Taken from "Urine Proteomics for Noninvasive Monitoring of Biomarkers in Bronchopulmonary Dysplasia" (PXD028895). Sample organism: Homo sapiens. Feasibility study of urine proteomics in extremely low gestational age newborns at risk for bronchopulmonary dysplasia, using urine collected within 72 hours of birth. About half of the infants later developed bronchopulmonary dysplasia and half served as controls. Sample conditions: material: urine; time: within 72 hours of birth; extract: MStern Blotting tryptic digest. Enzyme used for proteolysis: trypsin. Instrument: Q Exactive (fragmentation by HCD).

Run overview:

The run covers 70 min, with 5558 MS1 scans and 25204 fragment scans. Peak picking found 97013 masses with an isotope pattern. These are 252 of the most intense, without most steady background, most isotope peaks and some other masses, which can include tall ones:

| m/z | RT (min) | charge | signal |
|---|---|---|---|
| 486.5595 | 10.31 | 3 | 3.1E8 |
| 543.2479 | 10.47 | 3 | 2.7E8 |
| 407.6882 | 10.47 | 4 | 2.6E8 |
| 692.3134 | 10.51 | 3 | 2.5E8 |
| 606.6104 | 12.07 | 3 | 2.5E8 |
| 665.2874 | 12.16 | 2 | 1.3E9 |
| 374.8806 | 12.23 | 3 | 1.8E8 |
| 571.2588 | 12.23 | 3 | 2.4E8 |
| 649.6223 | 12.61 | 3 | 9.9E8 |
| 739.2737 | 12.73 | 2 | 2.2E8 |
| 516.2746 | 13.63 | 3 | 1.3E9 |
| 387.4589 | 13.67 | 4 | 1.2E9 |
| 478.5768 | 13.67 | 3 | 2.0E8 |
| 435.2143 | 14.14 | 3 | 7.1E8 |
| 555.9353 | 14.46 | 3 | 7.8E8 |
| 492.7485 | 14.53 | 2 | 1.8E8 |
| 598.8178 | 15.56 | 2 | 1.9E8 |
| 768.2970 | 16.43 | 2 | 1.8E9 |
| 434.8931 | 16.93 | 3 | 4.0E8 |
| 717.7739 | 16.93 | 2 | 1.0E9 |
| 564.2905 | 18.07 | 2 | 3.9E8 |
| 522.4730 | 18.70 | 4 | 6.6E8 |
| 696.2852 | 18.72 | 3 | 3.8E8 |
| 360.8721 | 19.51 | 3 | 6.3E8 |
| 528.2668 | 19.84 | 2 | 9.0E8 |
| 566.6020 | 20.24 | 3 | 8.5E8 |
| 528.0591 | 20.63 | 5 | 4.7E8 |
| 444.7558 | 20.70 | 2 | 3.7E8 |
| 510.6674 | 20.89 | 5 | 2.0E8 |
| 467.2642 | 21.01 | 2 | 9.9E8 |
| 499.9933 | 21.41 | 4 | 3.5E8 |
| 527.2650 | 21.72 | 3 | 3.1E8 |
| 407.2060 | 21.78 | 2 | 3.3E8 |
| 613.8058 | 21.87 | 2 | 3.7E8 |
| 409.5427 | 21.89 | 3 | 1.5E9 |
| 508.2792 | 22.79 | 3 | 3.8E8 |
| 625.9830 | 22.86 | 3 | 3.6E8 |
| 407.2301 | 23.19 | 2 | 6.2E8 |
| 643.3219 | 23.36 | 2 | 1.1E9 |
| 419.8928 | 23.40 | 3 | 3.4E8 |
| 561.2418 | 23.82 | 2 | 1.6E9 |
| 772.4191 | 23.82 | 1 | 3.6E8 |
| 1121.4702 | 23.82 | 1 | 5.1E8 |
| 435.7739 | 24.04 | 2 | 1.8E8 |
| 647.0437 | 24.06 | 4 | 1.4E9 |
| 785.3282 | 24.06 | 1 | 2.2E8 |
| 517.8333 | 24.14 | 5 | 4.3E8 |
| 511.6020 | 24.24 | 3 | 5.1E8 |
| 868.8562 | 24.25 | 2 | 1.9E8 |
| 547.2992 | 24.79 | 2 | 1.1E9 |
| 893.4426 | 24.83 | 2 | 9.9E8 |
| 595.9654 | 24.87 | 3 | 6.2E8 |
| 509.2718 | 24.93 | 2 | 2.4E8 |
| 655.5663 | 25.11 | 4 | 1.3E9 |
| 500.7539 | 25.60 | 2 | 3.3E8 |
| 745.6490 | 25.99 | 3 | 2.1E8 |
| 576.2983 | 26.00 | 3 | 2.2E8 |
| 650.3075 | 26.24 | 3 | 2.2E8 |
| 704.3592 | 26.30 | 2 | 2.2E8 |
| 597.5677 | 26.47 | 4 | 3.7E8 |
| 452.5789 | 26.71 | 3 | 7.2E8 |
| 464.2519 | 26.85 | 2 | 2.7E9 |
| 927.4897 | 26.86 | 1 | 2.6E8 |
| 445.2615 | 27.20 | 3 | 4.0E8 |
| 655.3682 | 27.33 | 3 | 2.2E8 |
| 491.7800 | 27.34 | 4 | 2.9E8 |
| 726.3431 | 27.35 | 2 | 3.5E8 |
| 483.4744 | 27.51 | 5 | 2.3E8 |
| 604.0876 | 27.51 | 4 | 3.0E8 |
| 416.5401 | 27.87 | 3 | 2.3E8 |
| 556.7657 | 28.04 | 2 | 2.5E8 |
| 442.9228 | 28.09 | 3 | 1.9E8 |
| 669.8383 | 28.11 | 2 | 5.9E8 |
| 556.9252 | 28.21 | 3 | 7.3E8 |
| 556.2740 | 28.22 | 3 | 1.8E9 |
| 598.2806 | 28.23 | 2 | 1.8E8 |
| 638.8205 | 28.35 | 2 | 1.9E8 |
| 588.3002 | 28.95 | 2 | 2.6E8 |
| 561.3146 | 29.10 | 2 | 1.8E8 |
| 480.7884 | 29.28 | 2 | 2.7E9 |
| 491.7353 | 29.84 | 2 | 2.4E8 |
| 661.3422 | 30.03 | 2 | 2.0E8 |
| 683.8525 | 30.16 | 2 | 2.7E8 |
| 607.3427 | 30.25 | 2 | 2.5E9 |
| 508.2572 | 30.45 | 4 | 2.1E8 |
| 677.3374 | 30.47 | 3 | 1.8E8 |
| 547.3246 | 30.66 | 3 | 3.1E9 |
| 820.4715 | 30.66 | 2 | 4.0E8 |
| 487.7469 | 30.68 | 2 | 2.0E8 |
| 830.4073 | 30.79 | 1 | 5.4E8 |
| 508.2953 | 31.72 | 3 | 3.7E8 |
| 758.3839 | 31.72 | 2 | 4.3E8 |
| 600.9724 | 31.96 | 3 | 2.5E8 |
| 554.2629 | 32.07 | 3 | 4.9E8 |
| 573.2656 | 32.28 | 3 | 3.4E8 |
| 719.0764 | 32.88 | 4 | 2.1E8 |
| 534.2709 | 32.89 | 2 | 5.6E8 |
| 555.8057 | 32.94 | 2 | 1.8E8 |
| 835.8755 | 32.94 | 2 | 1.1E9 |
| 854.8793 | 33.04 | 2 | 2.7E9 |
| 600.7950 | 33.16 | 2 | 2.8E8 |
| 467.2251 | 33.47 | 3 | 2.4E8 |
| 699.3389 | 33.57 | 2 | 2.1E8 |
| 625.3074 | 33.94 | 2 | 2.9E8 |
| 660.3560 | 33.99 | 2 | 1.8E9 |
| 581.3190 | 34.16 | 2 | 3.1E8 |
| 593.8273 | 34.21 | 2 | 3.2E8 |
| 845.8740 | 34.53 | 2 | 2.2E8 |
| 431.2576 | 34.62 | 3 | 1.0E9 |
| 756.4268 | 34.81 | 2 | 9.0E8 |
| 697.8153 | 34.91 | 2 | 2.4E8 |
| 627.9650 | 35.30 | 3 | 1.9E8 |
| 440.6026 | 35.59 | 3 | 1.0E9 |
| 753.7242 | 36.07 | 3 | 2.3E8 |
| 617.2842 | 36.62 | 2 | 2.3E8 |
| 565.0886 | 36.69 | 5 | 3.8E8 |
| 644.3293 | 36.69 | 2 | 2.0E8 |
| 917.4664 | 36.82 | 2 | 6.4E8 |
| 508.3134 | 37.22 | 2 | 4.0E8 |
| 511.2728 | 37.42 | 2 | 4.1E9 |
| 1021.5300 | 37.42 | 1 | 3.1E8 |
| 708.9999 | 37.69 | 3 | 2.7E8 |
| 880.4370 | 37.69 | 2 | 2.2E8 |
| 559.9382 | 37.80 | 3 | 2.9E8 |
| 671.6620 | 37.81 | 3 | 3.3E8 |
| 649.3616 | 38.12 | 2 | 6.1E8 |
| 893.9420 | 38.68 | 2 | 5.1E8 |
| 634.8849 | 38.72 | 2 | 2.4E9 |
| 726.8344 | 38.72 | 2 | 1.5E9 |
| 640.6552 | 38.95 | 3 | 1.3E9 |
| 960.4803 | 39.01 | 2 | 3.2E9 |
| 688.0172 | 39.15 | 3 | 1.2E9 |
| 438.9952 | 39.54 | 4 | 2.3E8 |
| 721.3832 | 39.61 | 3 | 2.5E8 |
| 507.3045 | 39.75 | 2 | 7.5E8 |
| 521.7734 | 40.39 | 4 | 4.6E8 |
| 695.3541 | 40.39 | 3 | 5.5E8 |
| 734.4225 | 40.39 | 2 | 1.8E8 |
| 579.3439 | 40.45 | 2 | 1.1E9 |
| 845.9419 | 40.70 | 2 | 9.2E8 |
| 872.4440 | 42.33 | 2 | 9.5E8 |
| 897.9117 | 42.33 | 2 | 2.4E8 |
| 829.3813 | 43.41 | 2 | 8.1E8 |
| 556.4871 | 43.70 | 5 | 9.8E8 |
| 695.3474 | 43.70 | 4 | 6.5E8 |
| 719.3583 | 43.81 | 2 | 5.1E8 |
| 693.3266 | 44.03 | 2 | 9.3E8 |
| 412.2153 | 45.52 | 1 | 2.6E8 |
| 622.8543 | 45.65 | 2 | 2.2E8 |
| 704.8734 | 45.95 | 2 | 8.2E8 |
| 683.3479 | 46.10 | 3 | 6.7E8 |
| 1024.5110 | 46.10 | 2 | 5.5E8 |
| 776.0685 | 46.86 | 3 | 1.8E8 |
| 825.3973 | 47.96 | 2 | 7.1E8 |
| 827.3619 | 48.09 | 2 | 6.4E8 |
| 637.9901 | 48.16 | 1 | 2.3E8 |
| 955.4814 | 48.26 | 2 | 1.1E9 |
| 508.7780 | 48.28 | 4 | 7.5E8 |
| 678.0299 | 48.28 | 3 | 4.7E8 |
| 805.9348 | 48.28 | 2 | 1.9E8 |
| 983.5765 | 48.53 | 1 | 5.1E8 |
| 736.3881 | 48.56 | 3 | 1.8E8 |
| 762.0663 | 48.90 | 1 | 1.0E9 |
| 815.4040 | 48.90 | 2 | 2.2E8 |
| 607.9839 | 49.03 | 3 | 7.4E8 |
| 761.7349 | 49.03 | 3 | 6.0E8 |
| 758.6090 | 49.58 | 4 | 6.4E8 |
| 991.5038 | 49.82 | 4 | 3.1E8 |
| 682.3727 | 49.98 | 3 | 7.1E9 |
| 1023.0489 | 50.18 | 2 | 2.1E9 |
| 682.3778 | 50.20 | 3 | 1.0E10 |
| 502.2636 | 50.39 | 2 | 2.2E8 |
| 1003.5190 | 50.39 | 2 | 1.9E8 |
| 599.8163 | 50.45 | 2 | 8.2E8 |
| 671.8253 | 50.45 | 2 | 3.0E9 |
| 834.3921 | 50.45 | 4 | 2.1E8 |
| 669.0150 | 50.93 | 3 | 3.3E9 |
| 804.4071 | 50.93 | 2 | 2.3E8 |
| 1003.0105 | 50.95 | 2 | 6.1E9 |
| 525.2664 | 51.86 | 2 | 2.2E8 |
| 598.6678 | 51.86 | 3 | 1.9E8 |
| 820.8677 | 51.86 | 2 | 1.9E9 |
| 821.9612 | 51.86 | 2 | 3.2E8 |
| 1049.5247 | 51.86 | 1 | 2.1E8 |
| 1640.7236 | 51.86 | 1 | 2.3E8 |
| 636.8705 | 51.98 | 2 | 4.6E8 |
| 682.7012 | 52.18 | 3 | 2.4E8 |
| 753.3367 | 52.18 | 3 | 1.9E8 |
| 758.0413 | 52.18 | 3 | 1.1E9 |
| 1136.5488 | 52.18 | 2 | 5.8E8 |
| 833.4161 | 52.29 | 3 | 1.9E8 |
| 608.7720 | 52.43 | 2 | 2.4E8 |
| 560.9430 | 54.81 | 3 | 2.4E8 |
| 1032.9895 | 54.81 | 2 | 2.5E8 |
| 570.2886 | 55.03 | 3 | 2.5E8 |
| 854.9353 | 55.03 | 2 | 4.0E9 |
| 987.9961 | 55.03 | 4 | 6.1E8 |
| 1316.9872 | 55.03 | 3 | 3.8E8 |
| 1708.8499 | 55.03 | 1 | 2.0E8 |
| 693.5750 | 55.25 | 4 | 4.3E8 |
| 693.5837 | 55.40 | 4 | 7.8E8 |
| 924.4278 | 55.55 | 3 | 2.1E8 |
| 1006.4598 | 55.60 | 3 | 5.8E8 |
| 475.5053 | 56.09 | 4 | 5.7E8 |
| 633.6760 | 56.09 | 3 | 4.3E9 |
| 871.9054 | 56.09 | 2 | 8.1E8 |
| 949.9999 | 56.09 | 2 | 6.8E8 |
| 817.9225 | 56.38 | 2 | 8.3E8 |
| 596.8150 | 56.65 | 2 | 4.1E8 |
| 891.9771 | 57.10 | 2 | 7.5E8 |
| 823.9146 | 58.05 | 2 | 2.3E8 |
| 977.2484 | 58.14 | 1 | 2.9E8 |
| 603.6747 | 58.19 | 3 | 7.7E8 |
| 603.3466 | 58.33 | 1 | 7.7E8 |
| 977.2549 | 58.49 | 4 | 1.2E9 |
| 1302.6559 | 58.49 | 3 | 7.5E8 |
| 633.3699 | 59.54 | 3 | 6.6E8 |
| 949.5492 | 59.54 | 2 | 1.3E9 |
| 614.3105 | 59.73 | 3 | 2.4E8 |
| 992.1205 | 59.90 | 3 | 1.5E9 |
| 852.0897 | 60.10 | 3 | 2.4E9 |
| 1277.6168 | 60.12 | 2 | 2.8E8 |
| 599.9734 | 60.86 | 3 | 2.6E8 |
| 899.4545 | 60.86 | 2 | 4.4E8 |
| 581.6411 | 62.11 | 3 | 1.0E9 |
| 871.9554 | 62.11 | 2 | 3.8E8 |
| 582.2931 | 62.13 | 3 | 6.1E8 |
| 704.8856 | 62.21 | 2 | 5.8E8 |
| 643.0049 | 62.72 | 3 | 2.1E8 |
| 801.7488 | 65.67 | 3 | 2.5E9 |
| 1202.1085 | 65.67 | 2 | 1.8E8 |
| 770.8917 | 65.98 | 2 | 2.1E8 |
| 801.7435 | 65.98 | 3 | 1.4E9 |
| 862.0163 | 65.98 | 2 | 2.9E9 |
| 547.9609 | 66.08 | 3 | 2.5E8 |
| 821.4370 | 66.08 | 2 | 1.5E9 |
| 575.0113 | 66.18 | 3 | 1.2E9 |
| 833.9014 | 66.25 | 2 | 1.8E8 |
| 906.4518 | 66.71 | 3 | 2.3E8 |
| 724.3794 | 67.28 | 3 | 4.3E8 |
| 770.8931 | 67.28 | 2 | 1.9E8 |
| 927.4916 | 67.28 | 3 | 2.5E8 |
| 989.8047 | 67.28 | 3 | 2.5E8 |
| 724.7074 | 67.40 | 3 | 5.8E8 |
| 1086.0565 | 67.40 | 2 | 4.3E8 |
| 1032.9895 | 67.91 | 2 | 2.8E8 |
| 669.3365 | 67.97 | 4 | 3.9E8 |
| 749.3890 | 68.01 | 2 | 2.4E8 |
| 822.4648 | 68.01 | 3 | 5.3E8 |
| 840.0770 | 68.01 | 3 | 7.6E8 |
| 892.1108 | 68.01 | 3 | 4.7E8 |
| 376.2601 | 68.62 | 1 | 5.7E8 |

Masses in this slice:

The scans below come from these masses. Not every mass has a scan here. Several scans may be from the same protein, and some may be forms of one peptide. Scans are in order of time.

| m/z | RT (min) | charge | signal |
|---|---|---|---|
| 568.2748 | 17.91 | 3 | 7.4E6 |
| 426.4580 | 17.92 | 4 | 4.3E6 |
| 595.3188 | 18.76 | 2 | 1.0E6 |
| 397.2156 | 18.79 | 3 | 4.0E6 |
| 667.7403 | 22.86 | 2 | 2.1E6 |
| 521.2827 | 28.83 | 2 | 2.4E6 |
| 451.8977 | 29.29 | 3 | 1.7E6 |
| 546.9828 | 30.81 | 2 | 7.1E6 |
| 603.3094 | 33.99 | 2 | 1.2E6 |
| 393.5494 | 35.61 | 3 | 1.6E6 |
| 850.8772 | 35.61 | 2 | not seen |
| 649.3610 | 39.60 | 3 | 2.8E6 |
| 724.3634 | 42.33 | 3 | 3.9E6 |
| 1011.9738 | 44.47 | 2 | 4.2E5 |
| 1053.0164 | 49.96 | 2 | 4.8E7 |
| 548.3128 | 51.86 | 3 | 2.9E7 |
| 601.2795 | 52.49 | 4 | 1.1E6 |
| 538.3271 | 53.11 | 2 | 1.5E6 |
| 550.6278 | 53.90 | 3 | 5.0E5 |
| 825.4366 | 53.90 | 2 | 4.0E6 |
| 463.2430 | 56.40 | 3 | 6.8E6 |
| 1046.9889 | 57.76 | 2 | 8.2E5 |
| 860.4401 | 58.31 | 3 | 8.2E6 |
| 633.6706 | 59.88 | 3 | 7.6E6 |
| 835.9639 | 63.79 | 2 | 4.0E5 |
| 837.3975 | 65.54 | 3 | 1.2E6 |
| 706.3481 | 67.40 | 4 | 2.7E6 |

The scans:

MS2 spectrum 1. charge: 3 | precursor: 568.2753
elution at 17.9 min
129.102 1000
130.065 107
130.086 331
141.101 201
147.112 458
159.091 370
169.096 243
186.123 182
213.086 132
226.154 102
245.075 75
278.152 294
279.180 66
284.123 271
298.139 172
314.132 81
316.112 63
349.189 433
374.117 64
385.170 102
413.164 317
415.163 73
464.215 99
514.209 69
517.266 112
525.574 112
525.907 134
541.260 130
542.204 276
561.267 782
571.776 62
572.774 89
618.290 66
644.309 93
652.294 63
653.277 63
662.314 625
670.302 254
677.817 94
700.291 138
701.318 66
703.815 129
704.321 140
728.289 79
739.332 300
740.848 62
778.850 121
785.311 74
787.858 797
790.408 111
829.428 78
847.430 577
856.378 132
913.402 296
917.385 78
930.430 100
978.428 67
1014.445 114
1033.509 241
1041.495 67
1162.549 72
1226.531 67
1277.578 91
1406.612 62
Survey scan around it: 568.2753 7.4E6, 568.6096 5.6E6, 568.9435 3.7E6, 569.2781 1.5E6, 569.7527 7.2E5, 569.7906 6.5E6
Likeliest peptide: KPAEDEWGKTPDAMK
Probability: 0.99
From: Ferritin light chain (FTL, P02792)
Peaks accounted for:
147.112	y(1)
278.152	y(2)
349.189	y(3)
464.215	y(4)
561.267	y(5)
662.314	y(6)
790.408	y(7)
847.430	y(8)
1033.509	y(9)
1162.549	y(10)
1277.578	y(11)
1406.612	y(12)
703.815	y(12) 2+
739.332	y(13) 2+
787.858	y(14) 2+
525.574	y(14) 3+
226.154	b(2)
541.260	b(5)
670.302	b(6)
856.378	b(7)
913.402	b(8)
1041.495	b(9)
571.776	b(10) 2+
677.817	b(12) 2+
778.850	b(14) 2+
129.102	y(1)-H2O
130.086	y(1)-NH3
644.309	y(6)-H2O
829.428	y(8)-H2O
572.774	y(10)-H2O 2+
279.180	b(3)-H2O
652.294	b(6)-H2O
653.277	b(6)-NH3
704.321	b(13)-H2O 2+
141.101	internal PA-CO
169.096	internal PA
186.123	internal GK
213.086	internal PD
245.075	internal ED
284.123	internal PDA
298.139	internal PAE
314.132	internal TPD
316.112	internal AED
374.117	internal EDE
385.170	internal TPDA
413.164	internal PAED
415.163	internal PDAM
542.204	internal PAEDE
728.289	internal PAEDEW
159.091	immonium W
525.907	y(14) 3+ 13C

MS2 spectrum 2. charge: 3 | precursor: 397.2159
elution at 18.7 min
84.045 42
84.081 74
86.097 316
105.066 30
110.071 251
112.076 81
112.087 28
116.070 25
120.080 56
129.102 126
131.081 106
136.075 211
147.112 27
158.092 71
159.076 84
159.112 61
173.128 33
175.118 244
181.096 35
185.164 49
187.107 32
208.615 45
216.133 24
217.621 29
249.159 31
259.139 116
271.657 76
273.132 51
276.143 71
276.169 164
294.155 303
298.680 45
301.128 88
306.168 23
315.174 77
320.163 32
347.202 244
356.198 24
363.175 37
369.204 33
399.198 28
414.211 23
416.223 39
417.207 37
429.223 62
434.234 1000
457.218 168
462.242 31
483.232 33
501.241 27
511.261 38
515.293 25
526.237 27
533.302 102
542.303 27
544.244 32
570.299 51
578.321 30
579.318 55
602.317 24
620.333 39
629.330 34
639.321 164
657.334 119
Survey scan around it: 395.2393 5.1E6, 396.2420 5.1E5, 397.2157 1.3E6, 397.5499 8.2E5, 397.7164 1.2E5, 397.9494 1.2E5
Likeliest peptide: GVHYISVSATR
Probability: 0.99
From: Dystroglycan 1 (DAG1, Q14118)
Peaks accounted for:
175.118	y(1)
276.169	y(2)
347.202	y(3)
434.234	y(4)
217.621	y(4) 2+
533.302	y(5)
620.333	y(6)
294.155	b(3)
457.218	b(4)
570.299	b(5)
657.334	b(6)
158.092	y(1)-NH3
259.139	y(2)-NH3
416.223	y(4)-H2O
417.207	y(4)-NH3
208.615	y(4)-H2O 2+
515.293	y(5)-H2O
602.317	y(6)-H2O
276.143	b(3)-H2O
639.321	b(6)-H2O
320.163	b(6)-H2O 2+
129.102	a(2)
429.223	a(4)
542.303	a(5)
131.081	internal SA-CO
159.076	internal SA
159.112	internal SV-CO
187.107	internal SV
273.132	internal HY-CO
301.128	internal HY
414.211	internal HYI
501.241	internal HYIS
86.097	immonium L/I
110.071	immonium H
112.087	immonium R-NH3
136.075	immonium Y

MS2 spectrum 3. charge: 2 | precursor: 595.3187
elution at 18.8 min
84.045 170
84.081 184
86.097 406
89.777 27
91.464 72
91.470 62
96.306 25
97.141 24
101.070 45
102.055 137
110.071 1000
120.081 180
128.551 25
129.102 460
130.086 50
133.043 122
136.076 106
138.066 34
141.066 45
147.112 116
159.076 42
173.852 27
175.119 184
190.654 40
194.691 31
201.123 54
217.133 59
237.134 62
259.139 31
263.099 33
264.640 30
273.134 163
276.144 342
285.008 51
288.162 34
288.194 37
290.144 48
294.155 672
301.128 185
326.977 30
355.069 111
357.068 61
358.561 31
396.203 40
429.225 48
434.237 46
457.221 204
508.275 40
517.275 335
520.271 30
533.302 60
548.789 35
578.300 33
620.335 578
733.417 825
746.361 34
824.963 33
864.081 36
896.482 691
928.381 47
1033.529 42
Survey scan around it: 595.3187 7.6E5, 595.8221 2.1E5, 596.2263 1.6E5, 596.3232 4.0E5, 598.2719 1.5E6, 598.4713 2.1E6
The same neutral mass as scan 2, at another charge and at about the same time. Recurring here: that scan's b(3), b(4), y(1), y(4), y(5) and y(6).
Likeliest peptide: GVHYISVSATR
Probability: 0.99
From: Dystroglycan 1 (DAG1, Q14118)
Peaks accounted for:
175.119	y(1)
434.237	y(4)
533.302	y(5)
620.335	y(6)
733.417	y(7)
896.482	y(8)
1033.529	y(9)
517.275	y(9) 2+
294.155	b(3)
457.221	b(4)
259.139	y(2)-NH3
508.275	y(9)-H2O 2+
276.144	b(3)-H2O
129.102	a(2)
429.225	a(4)
141.066	internal SA-H2O
159.076	internal SA
201.123	internal IS
237.134	internal VH
273.134	internal HY-CO
301.128	internal HY
86.097	immonium L/I
110.071	immonium H
136.076	immonium Y

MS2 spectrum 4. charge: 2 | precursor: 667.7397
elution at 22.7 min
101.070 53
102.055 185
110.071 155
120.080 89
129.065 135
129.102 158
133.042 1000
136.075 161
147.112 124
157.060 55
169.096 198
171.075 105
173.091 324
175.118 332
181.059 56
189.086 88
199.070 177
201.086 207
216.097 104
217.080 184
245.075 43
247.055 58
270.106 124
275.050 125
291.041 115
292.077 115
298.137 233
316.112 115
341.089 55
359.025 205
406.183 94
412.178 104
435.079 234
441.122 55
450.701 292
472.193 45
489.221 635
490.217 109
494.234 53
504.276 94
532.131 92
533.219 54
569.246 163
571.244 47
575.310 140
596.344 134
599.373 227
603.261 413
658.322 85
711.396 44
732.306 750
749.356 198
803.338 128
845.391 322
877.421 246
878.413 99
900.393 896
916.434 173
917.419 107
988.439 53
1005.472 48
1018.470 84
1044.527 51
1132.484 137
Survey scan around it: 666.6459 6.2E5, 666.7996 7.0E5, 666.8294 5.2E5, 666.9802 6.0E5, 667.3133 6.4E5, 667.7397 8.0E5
Likeliest peptide: C[Pyro-carbamidomethyl]MC[Carbamidomethyl]PAENPGC[Carbamidomethyl]R
Probability: 0.75
Not ruled out: something else (confidence 0.25)
From: Fibulin-5 (FBLN5, Q9UBX5), if the peptide is right
Peaks accounted for:
175.118	y(1)
489.221	y(4)
603.261	y(5)
732.306	y(6)
803.338	y(7)
900.393	y(8)
450.701	y(8) 2+
275.050	b(2)
435.079	b(3)
532.131	b(4)
472.193	y(4)-NH3
247.055	a(2)
298.137	internal PAE
412.178	internal PAEN
102.055	immonium E
133.042	immonium C(cam)

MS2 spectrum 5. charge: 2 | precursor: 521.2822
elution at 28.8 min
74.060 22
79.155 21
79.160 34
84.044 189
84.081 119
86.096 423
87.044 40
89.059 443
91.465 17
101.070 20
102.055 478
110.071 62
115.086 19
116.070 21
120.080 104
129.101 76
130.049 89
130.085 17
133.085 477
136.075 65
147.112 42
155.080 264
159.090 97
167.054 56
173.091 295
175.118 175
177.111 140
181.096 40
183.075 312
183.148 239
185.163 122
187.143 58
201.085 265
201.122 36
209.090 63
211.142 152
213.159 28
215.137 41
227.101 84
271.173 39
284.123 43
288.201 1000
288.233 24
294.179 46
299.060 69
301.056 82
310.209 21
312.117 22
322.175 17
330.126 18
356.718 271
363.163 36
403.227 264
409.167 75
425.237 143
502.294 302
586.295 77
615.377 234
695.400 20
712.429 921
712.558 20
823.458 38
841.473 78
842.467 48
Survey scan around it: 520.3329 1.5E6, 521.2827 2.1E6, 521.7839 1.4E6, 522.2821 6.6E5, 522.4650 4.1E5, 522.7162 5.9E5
Likeliest peptide: EAEPLVDIR
Probability: 0.99
From: Multimerin-2 (MMRN2, Q9H8L6)
Peaks accounted for:
175.118	y(1)
288.201	y(2)
403.227	y(3)
502.294	y(4)
615.377	y(5)
712.429	y(6)
356.718	y(6) 2+
841.473	y(7)
201.085	b(2)
330.126	b(3)
271.173	y(2)-NH3
695.400	y(6)-NH3
823.458	y(7)-H2O
183.075	b(2)-H2O
312.117	b(3)-H2O
409.167	b(4)-H2O
102.055	a(1)
173.091	a(2)
183.148	internal PL-CO
185.163	internal LV-CO
209.090	internal EP-H2O
211.142	internal PL
213.159	internal LV
227.101	internal EP
310.209	internal PLV
425.237	internal PLVD
84.044	immonium E-H2O
86.096	immonium L/I

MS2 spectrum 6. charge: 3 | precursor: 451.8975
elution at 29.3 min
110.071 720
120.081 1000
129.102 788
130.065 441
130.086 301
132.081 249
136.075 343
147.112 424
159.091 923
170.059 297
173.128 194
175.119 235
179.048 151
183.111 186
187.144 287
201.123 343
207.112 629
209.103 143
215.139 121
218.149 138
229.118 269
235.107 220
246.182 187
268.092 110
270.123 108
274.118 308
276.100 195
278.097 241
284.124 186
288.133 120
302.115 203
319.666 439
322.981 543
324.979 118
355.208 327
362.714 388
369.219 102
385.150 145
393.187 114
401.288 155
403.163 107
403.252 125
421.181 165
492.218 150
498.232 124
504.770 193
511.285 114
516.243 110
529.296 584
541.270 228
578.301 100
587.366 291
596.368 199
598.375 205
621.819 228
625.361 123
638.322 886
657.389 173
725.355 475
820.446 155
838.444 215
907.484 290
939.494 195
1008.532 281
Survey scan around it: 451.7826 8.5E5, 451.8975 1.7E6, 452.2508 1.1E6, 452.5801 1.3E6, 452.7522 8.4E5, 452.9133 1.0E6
Likeliest peptide: IDWTLSPGEHAK
Probability: 0.99
From: Junctional adhesion molecule-like (JAML, Q86YT9)
Peaks accounted for:
147.112	y(1)
218.149	y(2)
355.208	y(3)
541.270	y(5)
638.322	y(6)
319.666	y(6) 2+
725.355	y(7)
838.444	y(8)
939.494	y(9)
229.118	b(2)
516.243	b(4)
129.102	y(1)-H2O
130.086	y(1)-NH3
498.232	b(4)-H2O
201.123	a(2)
284.124	internal PGE
421.181	internal PGEH
492.218	internal PGEHA
110.071	immonium H
159.091	immonium W

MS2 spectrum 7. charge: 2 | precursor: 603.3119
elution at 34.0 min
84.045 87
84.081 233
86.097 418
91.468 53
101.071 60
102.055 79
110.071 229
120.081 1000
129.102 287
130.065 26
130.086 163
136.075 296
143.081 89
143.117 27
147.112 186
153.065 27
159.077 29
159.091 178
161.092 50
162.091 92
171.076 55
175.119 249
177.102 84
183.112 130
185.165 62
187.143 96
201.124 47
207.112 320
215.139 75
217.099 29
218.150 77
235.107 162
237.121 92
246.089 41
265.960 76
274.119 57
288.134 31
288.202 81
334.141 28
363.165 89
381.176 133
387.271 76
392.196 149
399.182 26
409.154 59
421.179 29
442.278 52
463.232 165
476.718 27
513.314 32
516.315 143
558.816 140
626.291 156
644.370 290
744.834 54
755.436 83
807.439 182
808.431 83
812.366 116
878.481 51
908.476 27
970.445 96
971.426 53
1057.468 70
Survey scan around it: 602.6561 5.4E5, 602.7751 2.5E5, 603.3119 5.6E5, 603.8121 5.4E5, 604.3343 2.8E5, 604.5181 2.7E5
Likeliest peptide: [Gln->pyro-Glu]-QVSTYQEVIR
Probability: 0.99
From: Epsilon-sarcoglycan (SGCE, O43556)
Peaks accounted for:
175.119	y(1)
288.202	y(2)
387.271	y(3)
516.315	y(4)
644.370	y(5)
807.439	y(6)
908.476	y(7)
399.182	b(4)
381.176	b(4)-H2O
84.045	a(1)
183.112	a(2)
86.097	immonium L/I
101.071	immonium Q
102.055	immonium E
136.075	immonium Y

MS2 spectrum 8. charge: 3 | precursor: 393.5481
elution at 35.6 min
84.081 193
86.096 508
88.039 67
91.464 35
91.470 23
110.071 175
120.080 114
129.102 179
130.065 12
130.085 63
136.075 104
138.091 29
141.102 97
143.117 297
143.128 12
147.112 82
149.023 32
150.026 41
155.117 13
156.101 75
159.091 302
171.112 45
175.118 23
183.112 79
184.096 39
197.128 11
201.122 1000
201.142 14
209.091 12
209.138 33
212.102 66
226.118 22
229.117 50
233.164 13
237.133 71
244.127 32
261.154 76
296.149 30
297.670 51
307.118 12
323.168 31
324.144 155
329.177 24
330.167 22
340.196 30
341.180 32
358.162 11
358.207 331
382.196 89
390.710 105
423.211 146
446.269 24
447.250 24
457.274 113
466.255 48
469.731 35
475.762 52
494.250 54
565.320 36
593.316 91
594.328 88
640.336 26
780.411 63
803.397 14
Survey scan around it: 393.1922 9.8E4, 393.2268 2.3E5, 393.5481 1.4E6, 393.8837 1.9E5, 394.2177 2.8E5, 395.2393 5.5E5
Likeliest peptide: DLGIWHVPNK
Probability: 0.99
From: Intelectin-1 (ITLN1, Q8WWA0) (or a close relative)
Peaks accounted for:
147.112	y(1)
261.154	y(2)
358.207	y(3)
457.274	y(4)
594.328	y(5)
297.670	y(5) 2+
780.411	y(6)
390.710	y(6) 2+
447.250	y(7) 2+
475.762	y(8) 2+
229.117	b(2)
129.102	y(1)-H2O
130.085	y(1)-NH3
244.127	y(2)-NH3
340.196	y(3)-H2O
341.180	y(3)-NH3
382.196	y(6)-NH3 2+
88.039	a(1)
201.122	a(2)
143.117	internal LG-CO
171.112	internal LG
197.128	internal VP
209.138	internal HV-CO
212.102	internal PN
237.133	internal HV
296.149	internal WH-CO
324.144	internal WH
423.211	internal WHV
494.250	internal GIWH
84.081	immonium K-NH3
86.096	immonium L/I
110.071	immonium H
159.091	immonium W

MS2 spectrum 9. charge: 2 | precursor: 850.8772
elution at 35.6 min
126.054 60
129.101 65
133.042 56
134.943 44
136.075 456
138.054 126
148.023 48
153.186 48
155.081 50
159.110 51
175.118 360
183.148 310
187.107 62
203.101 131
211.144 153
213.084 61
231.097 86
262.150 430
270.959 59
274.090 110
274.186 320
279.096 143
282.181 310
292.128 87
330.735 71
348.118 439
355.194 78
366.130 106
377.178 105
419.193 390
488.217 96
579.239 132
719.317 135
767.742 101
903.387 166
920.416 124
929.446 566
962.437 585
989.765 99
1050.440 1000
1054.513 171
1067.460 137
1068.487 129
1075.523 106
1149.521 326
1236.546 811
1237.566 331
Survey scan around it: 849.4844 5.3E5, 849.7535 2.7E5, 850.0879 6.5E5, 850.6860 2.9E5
Likeliest peptide: no peptide assigned

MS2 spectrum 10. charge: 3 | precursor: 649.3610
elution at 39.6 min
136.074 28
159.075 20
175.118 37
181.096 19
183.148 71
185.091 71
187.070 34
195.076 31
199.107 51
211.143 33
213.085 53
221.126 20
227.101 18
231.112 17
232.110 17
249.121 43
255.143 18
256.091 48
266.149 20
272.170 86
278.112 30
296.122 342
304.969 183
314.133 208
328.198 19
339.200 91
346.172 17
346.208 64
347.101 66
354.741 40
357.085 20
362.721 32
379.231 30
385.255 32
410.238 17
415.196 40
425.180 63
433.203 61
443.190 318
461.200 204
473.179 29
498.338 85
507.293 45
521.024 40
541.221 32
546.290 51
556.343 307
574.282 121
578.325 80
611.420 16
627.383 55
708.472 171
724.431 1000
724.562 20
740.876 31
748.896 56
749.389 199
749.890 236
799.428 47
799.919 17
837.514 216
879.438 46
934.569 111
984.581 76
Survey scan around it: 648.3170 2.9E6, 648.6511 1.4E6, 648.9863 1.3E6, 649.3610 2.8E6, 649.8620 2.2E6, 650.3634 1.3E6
Likeliest peptide: no reliable match

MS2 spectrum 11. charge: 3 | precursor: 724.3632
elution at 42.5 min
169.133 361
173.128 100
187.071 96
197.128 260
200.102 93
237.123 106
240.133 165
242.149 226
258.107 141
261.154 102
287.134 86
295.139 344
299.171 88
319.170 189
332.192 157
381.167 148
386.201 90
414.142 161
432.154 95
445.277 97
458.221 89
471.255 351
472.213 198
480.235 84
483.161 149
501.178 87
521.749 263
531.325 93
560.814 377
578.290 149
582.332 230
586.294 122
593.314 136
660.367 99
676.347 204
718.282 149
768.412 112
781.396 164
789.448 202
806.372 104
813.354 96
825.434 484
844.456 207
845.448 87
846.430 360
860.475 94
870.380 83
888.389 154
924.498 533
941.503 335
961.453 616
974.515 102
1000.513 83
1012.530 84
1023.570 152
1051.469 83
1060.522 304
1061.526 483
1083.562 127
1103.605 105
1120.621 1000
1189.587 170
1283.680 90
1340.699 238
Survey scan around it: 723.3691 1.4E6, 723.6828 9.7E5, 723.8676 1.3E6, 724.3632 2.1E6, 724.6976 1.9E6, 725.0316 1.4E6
Likeliest peptide: no reliable match

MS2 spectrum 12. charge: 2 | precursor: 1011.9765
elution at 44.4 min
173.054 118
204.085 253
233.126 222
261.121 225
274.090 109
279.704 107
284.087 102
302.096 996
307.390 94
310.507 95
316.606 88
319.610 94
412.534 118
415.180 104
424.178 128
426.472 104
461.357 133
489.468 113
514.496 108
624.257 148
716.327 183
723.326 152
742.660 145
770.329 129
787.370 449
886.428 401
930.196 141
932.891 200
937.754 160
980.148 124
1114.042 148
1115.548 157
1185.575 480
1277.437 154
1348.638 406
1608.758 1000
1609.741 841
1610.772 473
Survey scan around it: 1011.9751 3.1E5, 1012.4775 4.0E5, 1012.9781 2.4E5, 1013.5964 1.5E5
Likeliest peptide: DGEIPYYAEVVATNNPDR
Probability: 0.90
From: Sialic acid-binding Ig-like lectin 5 (SIGLEC5, O15389) (or a close relative)
Peaks accounted for:
716.327	y(6)
787.370	y(7)
886.428	y(8)
1185.575	y(11)
1348.638	y(12)
1608.758	y(14)
173.054	b(2)
302.096	b(3)
415.180	b(4)
770.329	y(7)-NH3
284.087	b(3)-H2O
233.126	internal PY-CO
261.121	internal PY
624.257	internal PYYAE
723.326	internal PYYAEV

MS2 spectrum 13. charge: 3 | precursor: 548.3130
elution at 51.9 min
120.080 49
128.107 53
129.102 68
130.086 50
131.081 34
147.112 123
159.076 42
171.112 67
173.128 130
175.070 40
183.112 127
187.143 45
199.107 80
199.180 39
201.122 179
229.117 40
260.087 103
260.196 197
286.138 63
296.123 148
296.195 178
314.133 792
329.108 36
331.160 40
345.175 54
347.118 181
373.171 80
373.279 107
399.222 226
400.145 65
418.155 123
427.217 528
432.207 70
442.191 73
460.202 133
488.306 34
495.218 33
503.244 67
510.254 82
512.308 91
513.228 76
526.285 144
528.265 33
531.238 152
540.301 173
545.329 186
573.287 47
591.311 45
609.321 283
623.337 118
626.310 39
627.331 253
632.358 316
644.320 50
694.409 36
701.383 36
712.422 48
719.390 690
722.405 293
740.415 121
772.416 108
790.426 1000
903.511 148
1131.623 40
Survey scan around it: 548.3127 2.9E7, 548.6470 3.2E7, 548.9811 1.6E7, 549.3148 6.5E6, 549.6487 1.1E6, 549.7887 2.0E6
Likeliest peptide: VTIPTDLIASSGDIIK
Probability: 0.99
From: Dystroglycan 1 (DAG1, Q14118)
Peaks accounted for:
147.112	y(1)
260.196	y(2)
373.279	y(3)
187.143	y(3) 2+
488.306	y(4)
545.329	y(5)
632.358	y(6)
719.390	y(7)
790.426	y(8)
903.511	y(9)
1131.623	y(11)
201.122	b(2)
512.308	b(5)
627.331	b(6)
740.415	b(7)
129.102	y(1)-H2O
130.086	y(1)-NH3
701.383	y(7)-H2O
772.416	y(8)-H2O
183.112	b(2)-H2O
296.195	b(3)-H2O
609.321	b(6)-H2O
722.405	b(7)-H2O
173.128	a(2)
712.422	a(7)
131.081	internal AS-CO
159.076	internal AS
171.112	internal PT-CO
175.070	internal SS
199.107	internal PT
229.117	internal DL
260.087	internal SGD
286.138	internal GDI
296.123	internal PTD-H2O
314.133	internal PTD
347.118	internal SSGD
373.171	internal SGDI
399.222	internal GDII
427.217	internal IPTD
540.301	internal PTDLI

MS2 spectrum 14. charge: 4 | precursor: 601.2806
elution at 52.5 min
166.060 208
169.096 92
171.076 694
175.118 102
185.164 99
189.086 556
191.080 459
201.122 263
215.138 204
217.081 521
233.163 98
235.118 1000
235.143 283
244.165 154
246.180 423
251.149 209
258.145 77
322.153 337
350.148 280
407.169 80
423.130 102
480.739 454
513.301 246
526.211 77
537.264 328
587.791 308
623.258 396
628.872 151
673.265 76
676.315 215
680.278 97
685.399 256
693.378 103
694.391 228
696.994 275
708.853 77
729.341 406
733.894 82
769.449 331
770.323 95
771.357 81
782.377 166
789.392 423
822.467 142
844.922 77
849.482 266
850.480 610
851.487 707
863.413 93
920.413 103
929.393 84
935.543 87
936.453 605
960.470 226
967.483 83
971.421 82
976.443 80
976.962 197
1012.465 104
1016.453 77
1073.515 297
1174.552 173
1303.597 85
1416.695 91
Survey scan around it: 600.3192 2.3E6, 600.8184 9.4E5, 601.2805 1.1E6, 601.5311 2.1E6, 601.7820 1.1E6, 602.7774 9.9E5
Likeliest peptide: TDPHLC[Carbamidomethyl]DFLETHFLDE[Carbamidomethyl]EVK
Probability: 0.25
Not ruled out: TDPHLC[Carbamidomethyl]DFLETHFLDEE[Carbamidomethyl]VK (confidence 0.25); TDPHLC[Carbamidomethyl]DFLETHFLD[Carbamidomethyl]EEVK (confidence 0.25); something else (confidence 0.25)
From: Ferritin light chain (FTL, P02792), if the peptide is right
Peaks accounted for, assuming the first:
246.180	y(2)
676.315	y(5)
789.392	y(6)
936.453	y(7)
1073.515	y(8)
537.264	y(8) 2+
1174.552	y(9)
587.791	y(9) 2+
1303.597	y(10)
1416.695	y(11)
708.853	y(11) 2+
782.377	y(12) 2+
976.443	y(15) 2+
696.994	y(16) 3+
729.341	y(17) 3+
217.081	b(2)
189.086	a(2)
423.130	internal C[Carbamidomethyl]DF
623.258	internal PHLC[Carbamidomethyl]D
770.323	internal PHLC[Carbamidomethyl]DF

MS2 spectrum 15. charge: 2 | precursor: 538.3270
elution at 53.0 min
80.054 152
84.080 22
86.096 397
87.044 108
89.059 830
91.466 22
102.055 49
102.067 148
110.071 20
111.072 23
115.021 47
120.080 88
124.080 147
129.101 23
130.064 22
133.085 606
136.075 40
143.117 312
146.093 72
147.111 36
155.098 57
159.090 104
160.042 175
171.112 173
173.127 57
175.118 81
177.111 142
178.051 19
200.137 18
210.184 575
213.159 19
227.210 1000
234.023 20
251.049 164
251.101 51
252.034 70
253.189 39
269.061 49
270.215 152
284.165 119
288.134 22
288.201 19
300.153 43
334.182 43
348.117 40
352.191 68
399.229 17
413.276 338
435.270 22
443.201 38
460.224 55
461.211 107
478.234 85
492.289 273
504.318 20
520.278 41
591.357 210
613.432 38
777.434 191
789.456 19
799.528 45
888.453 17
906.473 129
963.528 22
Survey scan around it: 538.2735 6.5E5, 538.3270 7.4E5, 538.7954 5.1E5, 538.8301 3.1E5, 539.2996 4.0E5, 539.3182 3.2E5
Likeliest peptide: KAVVWGLFR
Probability: 0.90
From: DmX-like protein 2 (DMXL2, Q8TDJ6)
Peaks accounted for:
175.118	y(1)
435.270	y(3)
492.289	y(4)
777.434	y(6)
200.137	b(2)
284.165	b(5)-NH3 2+
84.080	immonium K-NH3
86.096	immonium L/I
120.080	immonium F
159.090	immonium W

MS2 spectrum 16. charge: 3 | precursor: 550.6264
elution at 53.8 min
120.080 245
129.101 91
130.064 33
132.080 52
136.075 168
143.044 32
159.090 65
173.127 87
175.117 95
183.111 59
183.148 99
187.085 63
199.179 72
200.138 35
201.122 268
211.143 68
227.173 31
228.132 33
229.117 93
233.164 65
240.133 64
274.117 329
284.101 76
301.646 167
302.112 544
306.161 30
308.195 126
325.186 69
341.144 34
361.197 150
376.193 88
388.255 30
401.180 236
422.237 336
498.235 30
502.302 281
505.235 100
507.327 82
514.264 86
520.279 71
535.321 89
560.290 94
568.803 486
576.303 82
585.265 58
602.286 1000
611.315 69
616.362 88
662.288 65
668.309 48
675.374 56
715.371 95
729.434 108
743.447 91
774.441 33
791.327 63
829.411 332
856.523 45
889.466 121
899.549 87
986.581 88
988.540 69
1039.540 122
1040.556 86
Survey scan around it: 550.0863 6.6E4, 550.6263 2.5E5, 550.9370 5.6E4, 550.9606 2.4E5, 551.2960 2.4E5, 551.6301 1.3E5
Likeliest peptide: DWVIPPINLPENSR
Probability: 0.99
From: Cadherin-2 (CDH2, P19022)
Peaks accounted for:
175.117	y(1)
376.193	y(3)
505.235	y(4)
602.286	y(5)
301.646	y(5) 2+
715.371	y(6)
829.411	y(7)
1039.540	y(9)
520.279	y(9) 2+
568.803	y(10) 2+
302.112	b(2)
401.180	b(3)
514.264	b(4)
611.315	b(5)
585.265	y(5)-NH3
560.290	y(10)-NH3 2+
284.101	b(2)-H2O
274.117	a(2)
183.148	internal IP-CO
200.138	internal IN-CO
211.143	internal IP
228.132	internal IN
308.195	internal IPP
325.186	internal PIN
341.144	internal PEN
422.237	internal PPIN
535.321	internal PPINL
159.090	immonium W

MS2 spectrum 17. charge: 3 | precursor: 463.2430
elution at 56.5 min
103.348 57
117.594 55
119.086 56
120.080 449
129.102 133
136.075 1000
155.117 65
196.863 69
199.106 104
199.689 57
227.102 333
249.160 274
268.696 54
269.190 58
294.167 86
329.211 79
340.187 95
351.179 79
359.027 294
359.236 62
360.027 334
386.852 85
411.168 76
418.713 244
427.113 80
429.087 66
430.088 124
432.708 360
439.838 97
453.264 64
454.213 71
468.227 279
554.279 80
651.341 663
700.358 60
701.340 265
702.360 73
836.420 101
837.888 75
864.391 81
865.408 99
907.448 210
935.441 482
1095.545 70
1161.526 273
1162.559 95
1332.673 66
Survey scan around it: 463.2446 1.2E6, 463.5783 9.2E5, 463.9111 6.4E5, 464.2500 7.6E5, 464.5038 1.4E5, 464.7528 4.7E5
Likeliest peptide: KPLNAFM[Oxidation]LYM[Oxidation]K
Probability: 0.65
Not ruled out: something else (confidence 0.35)
From: Lymphoid enhancer-binding factor 1 (LEF1, Q9UJU2) (or a close relative), if the peptide is right
Peaks accounted for:
864.391	y(6)
432.708	y(6) 2+
935.441	y(7)
468.227	y(7) 2+
1162.559	y(9)
129.102	y(1)-H2O
120.080	immonium F
136.075	immonium Y

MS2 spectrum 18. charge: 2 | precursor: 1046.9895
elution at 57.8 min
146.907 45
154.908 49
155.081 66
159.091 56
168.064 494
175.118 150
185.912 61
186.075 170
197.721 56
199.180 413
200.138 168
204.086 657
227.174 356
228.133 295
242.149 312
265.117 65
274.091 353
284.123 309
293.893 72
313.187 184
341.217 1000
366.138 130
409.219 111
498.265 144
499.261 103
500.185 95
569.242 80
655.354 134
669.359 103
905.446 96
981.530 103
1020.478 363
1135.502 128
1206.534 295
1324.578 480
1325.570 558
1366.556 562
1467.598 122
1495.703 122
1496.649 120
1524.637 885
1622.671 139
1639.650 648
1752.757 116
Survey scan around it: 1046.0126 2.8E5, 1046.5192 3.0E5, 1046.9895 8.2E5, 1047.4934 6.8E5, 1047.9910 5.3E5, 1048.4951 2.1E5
Likeliest peptide: QIVSALDFC[Carbamidomethyl]HSYSIC[Carbamidomethyl]HR
Probability: 0.90
From: Serine/threonine-protein kinase BRSK1 (BRSK1, Q8TDC3)
Peaks accounted for:
175.118	y(1)
1366.556	y(10)
1752.757	y(14)
242.149	b(2)
341.217	b(3)

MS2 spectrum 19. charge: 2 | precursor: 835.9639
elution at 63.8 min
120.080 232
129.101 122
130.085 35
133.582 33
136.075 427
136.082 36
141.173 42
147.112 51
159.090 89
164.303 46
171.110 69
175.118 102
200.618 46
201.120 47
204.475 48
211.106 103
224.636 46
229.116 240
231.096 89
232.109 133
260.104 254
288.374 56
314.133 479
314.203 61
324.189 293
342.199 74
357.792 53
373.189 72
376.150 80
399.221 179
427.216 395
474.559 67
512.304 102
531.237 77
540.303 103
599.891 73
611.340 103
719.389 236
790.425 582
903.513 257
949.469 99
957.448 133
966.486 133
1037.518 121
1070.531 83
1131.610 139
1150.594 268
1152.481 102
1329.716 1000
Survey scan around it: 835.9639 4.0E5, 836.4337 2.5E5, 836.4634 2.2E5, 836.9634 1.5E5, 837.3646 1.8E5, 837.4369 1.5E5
Likeliest peptide: [Formyl]-VTIPTDLIASSGDIIK
Probability: 0.25
Not ruled out: VT[Formyl]IPTDLIASSGDIIK (confidence 0.15); something else (confidence 0.60)
From: Dystroglycan 1 (DAG1, Q14118), if the peptide is right
Peaks accounted for, assuming the first:
147.112	y(1)
719.389	y(7)
790.425	y(8)
903.513	y(9)
1131.610	y(11)
1329.716	y(13)
229.116	b(2)
342.199	b(3)
540.303	b(5)
129.101	y(1)-H2O
130.085	y(1)-NH3
211.106	b(2)-H2O
324.189	b(3)-H2O
201.120	a(2)
314.203	a(3)
512.304	a(5)
314.133	internal PTD
399.221	internal GDII
427.216	internal IPTD

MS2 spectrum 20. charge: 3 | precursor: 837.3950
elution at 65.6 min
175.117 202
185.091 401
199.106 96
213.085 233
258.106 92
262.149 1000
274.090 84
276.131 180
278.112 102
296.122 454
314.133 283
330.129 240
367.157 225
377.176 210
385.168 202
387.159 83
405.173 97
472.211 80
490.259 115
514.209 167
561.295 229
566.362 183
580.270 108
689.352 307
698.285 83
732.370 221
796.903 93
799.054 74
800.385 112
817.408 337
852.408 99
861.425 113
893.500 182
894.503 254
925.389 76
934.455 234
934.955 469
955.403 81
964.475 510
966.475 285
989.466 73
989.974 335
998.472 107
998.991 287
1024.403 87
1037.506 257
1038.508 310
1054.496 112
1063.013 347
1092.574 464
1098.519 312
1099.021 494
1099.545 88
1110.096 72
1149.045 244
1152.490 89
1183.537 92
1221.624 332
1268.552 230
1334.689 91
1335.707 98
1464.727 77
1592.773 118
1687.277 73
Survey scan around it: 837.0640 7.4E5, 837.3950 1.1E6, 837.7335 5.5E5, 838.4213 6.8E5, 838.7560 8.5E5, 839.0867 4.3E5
Likeliest peptide: DPTAEQFQEELEKFQQAIDSR picked at isotope +1
Probability: 0.75
Not ruled out: DPTAEQFQ[Deamidated]EELEKFQQAIDSR (confidence 0.10); something else (confidence 0.15)
From: Caspase-14 (CASP14, P31944), a common contaminant
Peaks accounted for, assuming the first:
175.117	y(1)
262.149	y(2)
377.176	y(3)
490.259	y(4)
561.295	y(5)
689.352	y(6)
817.408	y(7)
964.475	y(8)
1092.574	y(9)
1221.624	y(10)
1334.689	y(11)
732.370	y(12) 2+
1592.773	y(13)
796.903	y(13) 2+
934.455	y(15) 2+
998.472	y(16) 2+
1063.013	y(17) 2+
1098.519	y(18) 2+
1149.045	y(19) 2+
213.085	b(2)
314.133	b(3)
385.168	b(4)
514.209	b(5)
800.385	y(7)-NH3
852.408	y(14)-NH3 2+
989.466	y(16)-H2O 2+
989.974	y(16)-NH3 2+
1054.496	y(17)-NH3 2+
296.122	b(3)-H2O
367.157	b(4)-H2O
185.091	a(2)
199.106	internal PT
258.106	internal EQ
276.131	internal QF
405.173	internal EQF
934.955	y(15) 2+ 13C
1099.021	y(18) 2+ 13C

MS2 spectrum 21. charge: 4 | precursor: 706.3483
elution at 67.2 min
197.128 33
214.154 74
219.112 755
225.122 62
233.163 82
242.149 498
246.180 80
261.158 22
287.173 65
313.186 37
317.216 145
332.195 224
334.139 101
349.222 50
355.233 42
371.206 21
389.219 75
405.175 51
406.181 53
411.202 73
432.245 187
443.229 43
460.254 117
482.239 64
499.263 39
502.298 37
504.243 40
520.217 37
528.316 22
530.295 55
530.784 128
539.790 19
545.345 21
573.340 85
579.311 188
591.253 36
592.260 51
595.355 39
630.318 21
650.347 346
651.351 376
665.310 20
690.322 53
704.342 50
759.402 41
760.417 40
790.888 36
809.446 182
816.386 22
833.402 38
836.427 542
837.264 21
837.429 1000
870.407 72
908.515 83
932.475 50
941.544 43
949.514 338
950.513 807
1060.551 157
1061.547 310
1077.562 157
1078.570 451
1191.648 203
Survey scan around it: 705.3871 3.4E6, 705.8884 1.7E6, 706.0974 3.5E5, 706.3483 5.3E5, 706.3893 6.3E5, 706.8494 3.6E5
Likeliest peptide: no peptide assigned

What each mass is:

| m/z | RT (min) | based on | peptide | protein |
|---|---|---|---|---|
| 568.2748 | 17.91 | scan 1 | KPAEDEWGKTPDAMK | FTL |
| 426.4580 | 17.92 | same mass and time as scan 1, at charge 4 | KPAEDEWGKTPDAMK | FTL |
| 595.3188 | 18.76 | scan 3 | GVHYISVSATR | DAG1 |
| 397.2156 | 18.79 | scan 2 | GVHYISVSATR | DAG1 |
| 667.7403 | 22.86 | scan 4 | C[Pyro-carbamidomethyl]MC[Carbamidomethyl]PAENPGC[Carbamidomethyl]R (uncertain) | FBLN5, if the peptide is right |
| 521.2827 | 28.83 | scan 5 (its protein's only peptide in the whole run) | EAEPLVDIR | MMRN2 (rests on one peptide) |
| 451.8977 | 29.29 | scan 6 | IDWTLSPGEHAK | JAML |
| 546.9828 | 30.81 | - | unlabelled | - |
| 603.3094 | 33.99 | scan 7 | [Gln->pyro-Glu]-QVSTYQEVIR | SGCE |
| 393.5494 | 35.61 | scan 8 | DLGIWHVPNK | ITLN1 (or a close relative) |
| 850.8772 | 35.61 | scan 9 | unlabelled | - |
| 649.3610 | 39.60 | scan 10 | unlabelled | - |
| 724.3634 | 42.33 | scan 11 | unlabelled | - |
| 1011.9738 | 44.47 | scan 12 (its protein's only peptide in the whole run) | DGEIPYYAEVVATNNPDR | SIGLEC5 (or a close relative) (rests on one peptide) |
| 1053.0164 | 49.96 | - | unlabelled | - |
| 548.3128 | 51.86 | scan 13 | VTIPTDLIASSGDIIK | DAG1 |
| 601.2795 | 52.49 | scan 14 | TDPHLC[Carbamidomethyl]DFLETHFLDE[Carbamidomethyl]EVK (only a guess) | FTL, if the peptide is right |
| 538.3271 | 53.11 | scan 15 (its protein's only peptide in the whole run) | KAVVWGLFR | DMXL2 (rests on one peptide) |
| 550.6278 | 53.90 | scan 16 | DWVIPPINLPENSR | CDH2 |
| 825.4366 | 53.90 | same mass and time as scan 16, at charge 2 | DWVIPPINLPENSR | CDH2 |
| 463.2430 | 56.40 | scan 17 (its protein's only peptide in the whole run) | KPLNAFM[Oxidation]LYM[Oxidation]K (uncertain) | LEF1 (or a close relative), if the peptide is right (rests on one peptide) |
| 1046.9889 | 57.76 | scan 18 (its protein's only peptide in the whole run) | QIVSALDFC[Carbamidomethyl]HSYSIC[Carbamidomethyl]HR | BRSK1 (rests on one peptide) |
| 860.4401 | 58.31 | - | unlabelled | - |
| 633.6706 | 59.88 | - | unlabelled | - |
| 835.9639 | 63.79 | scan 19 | [Formyl]-VTIPTDLIASSGDIIK (only a guess) | DAG1, if the peptide is right |
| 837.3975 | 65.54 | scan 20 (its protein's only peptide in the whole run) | DPTAEQFQEELEKFQQAIDSR picked at isotope +1 (uncertain) | CASP14, a contaminant (rests on one peptide) |
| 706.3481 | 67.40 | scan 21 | unlabelled | - |

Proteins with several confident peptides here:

- Scans 2, 3 and 13: 2 peptides of Dystroglycan 1 (DAG1, Q14118). These scans cover residues 80-95 and 127-137 of its 895 residues. Scan 19 may belong here too.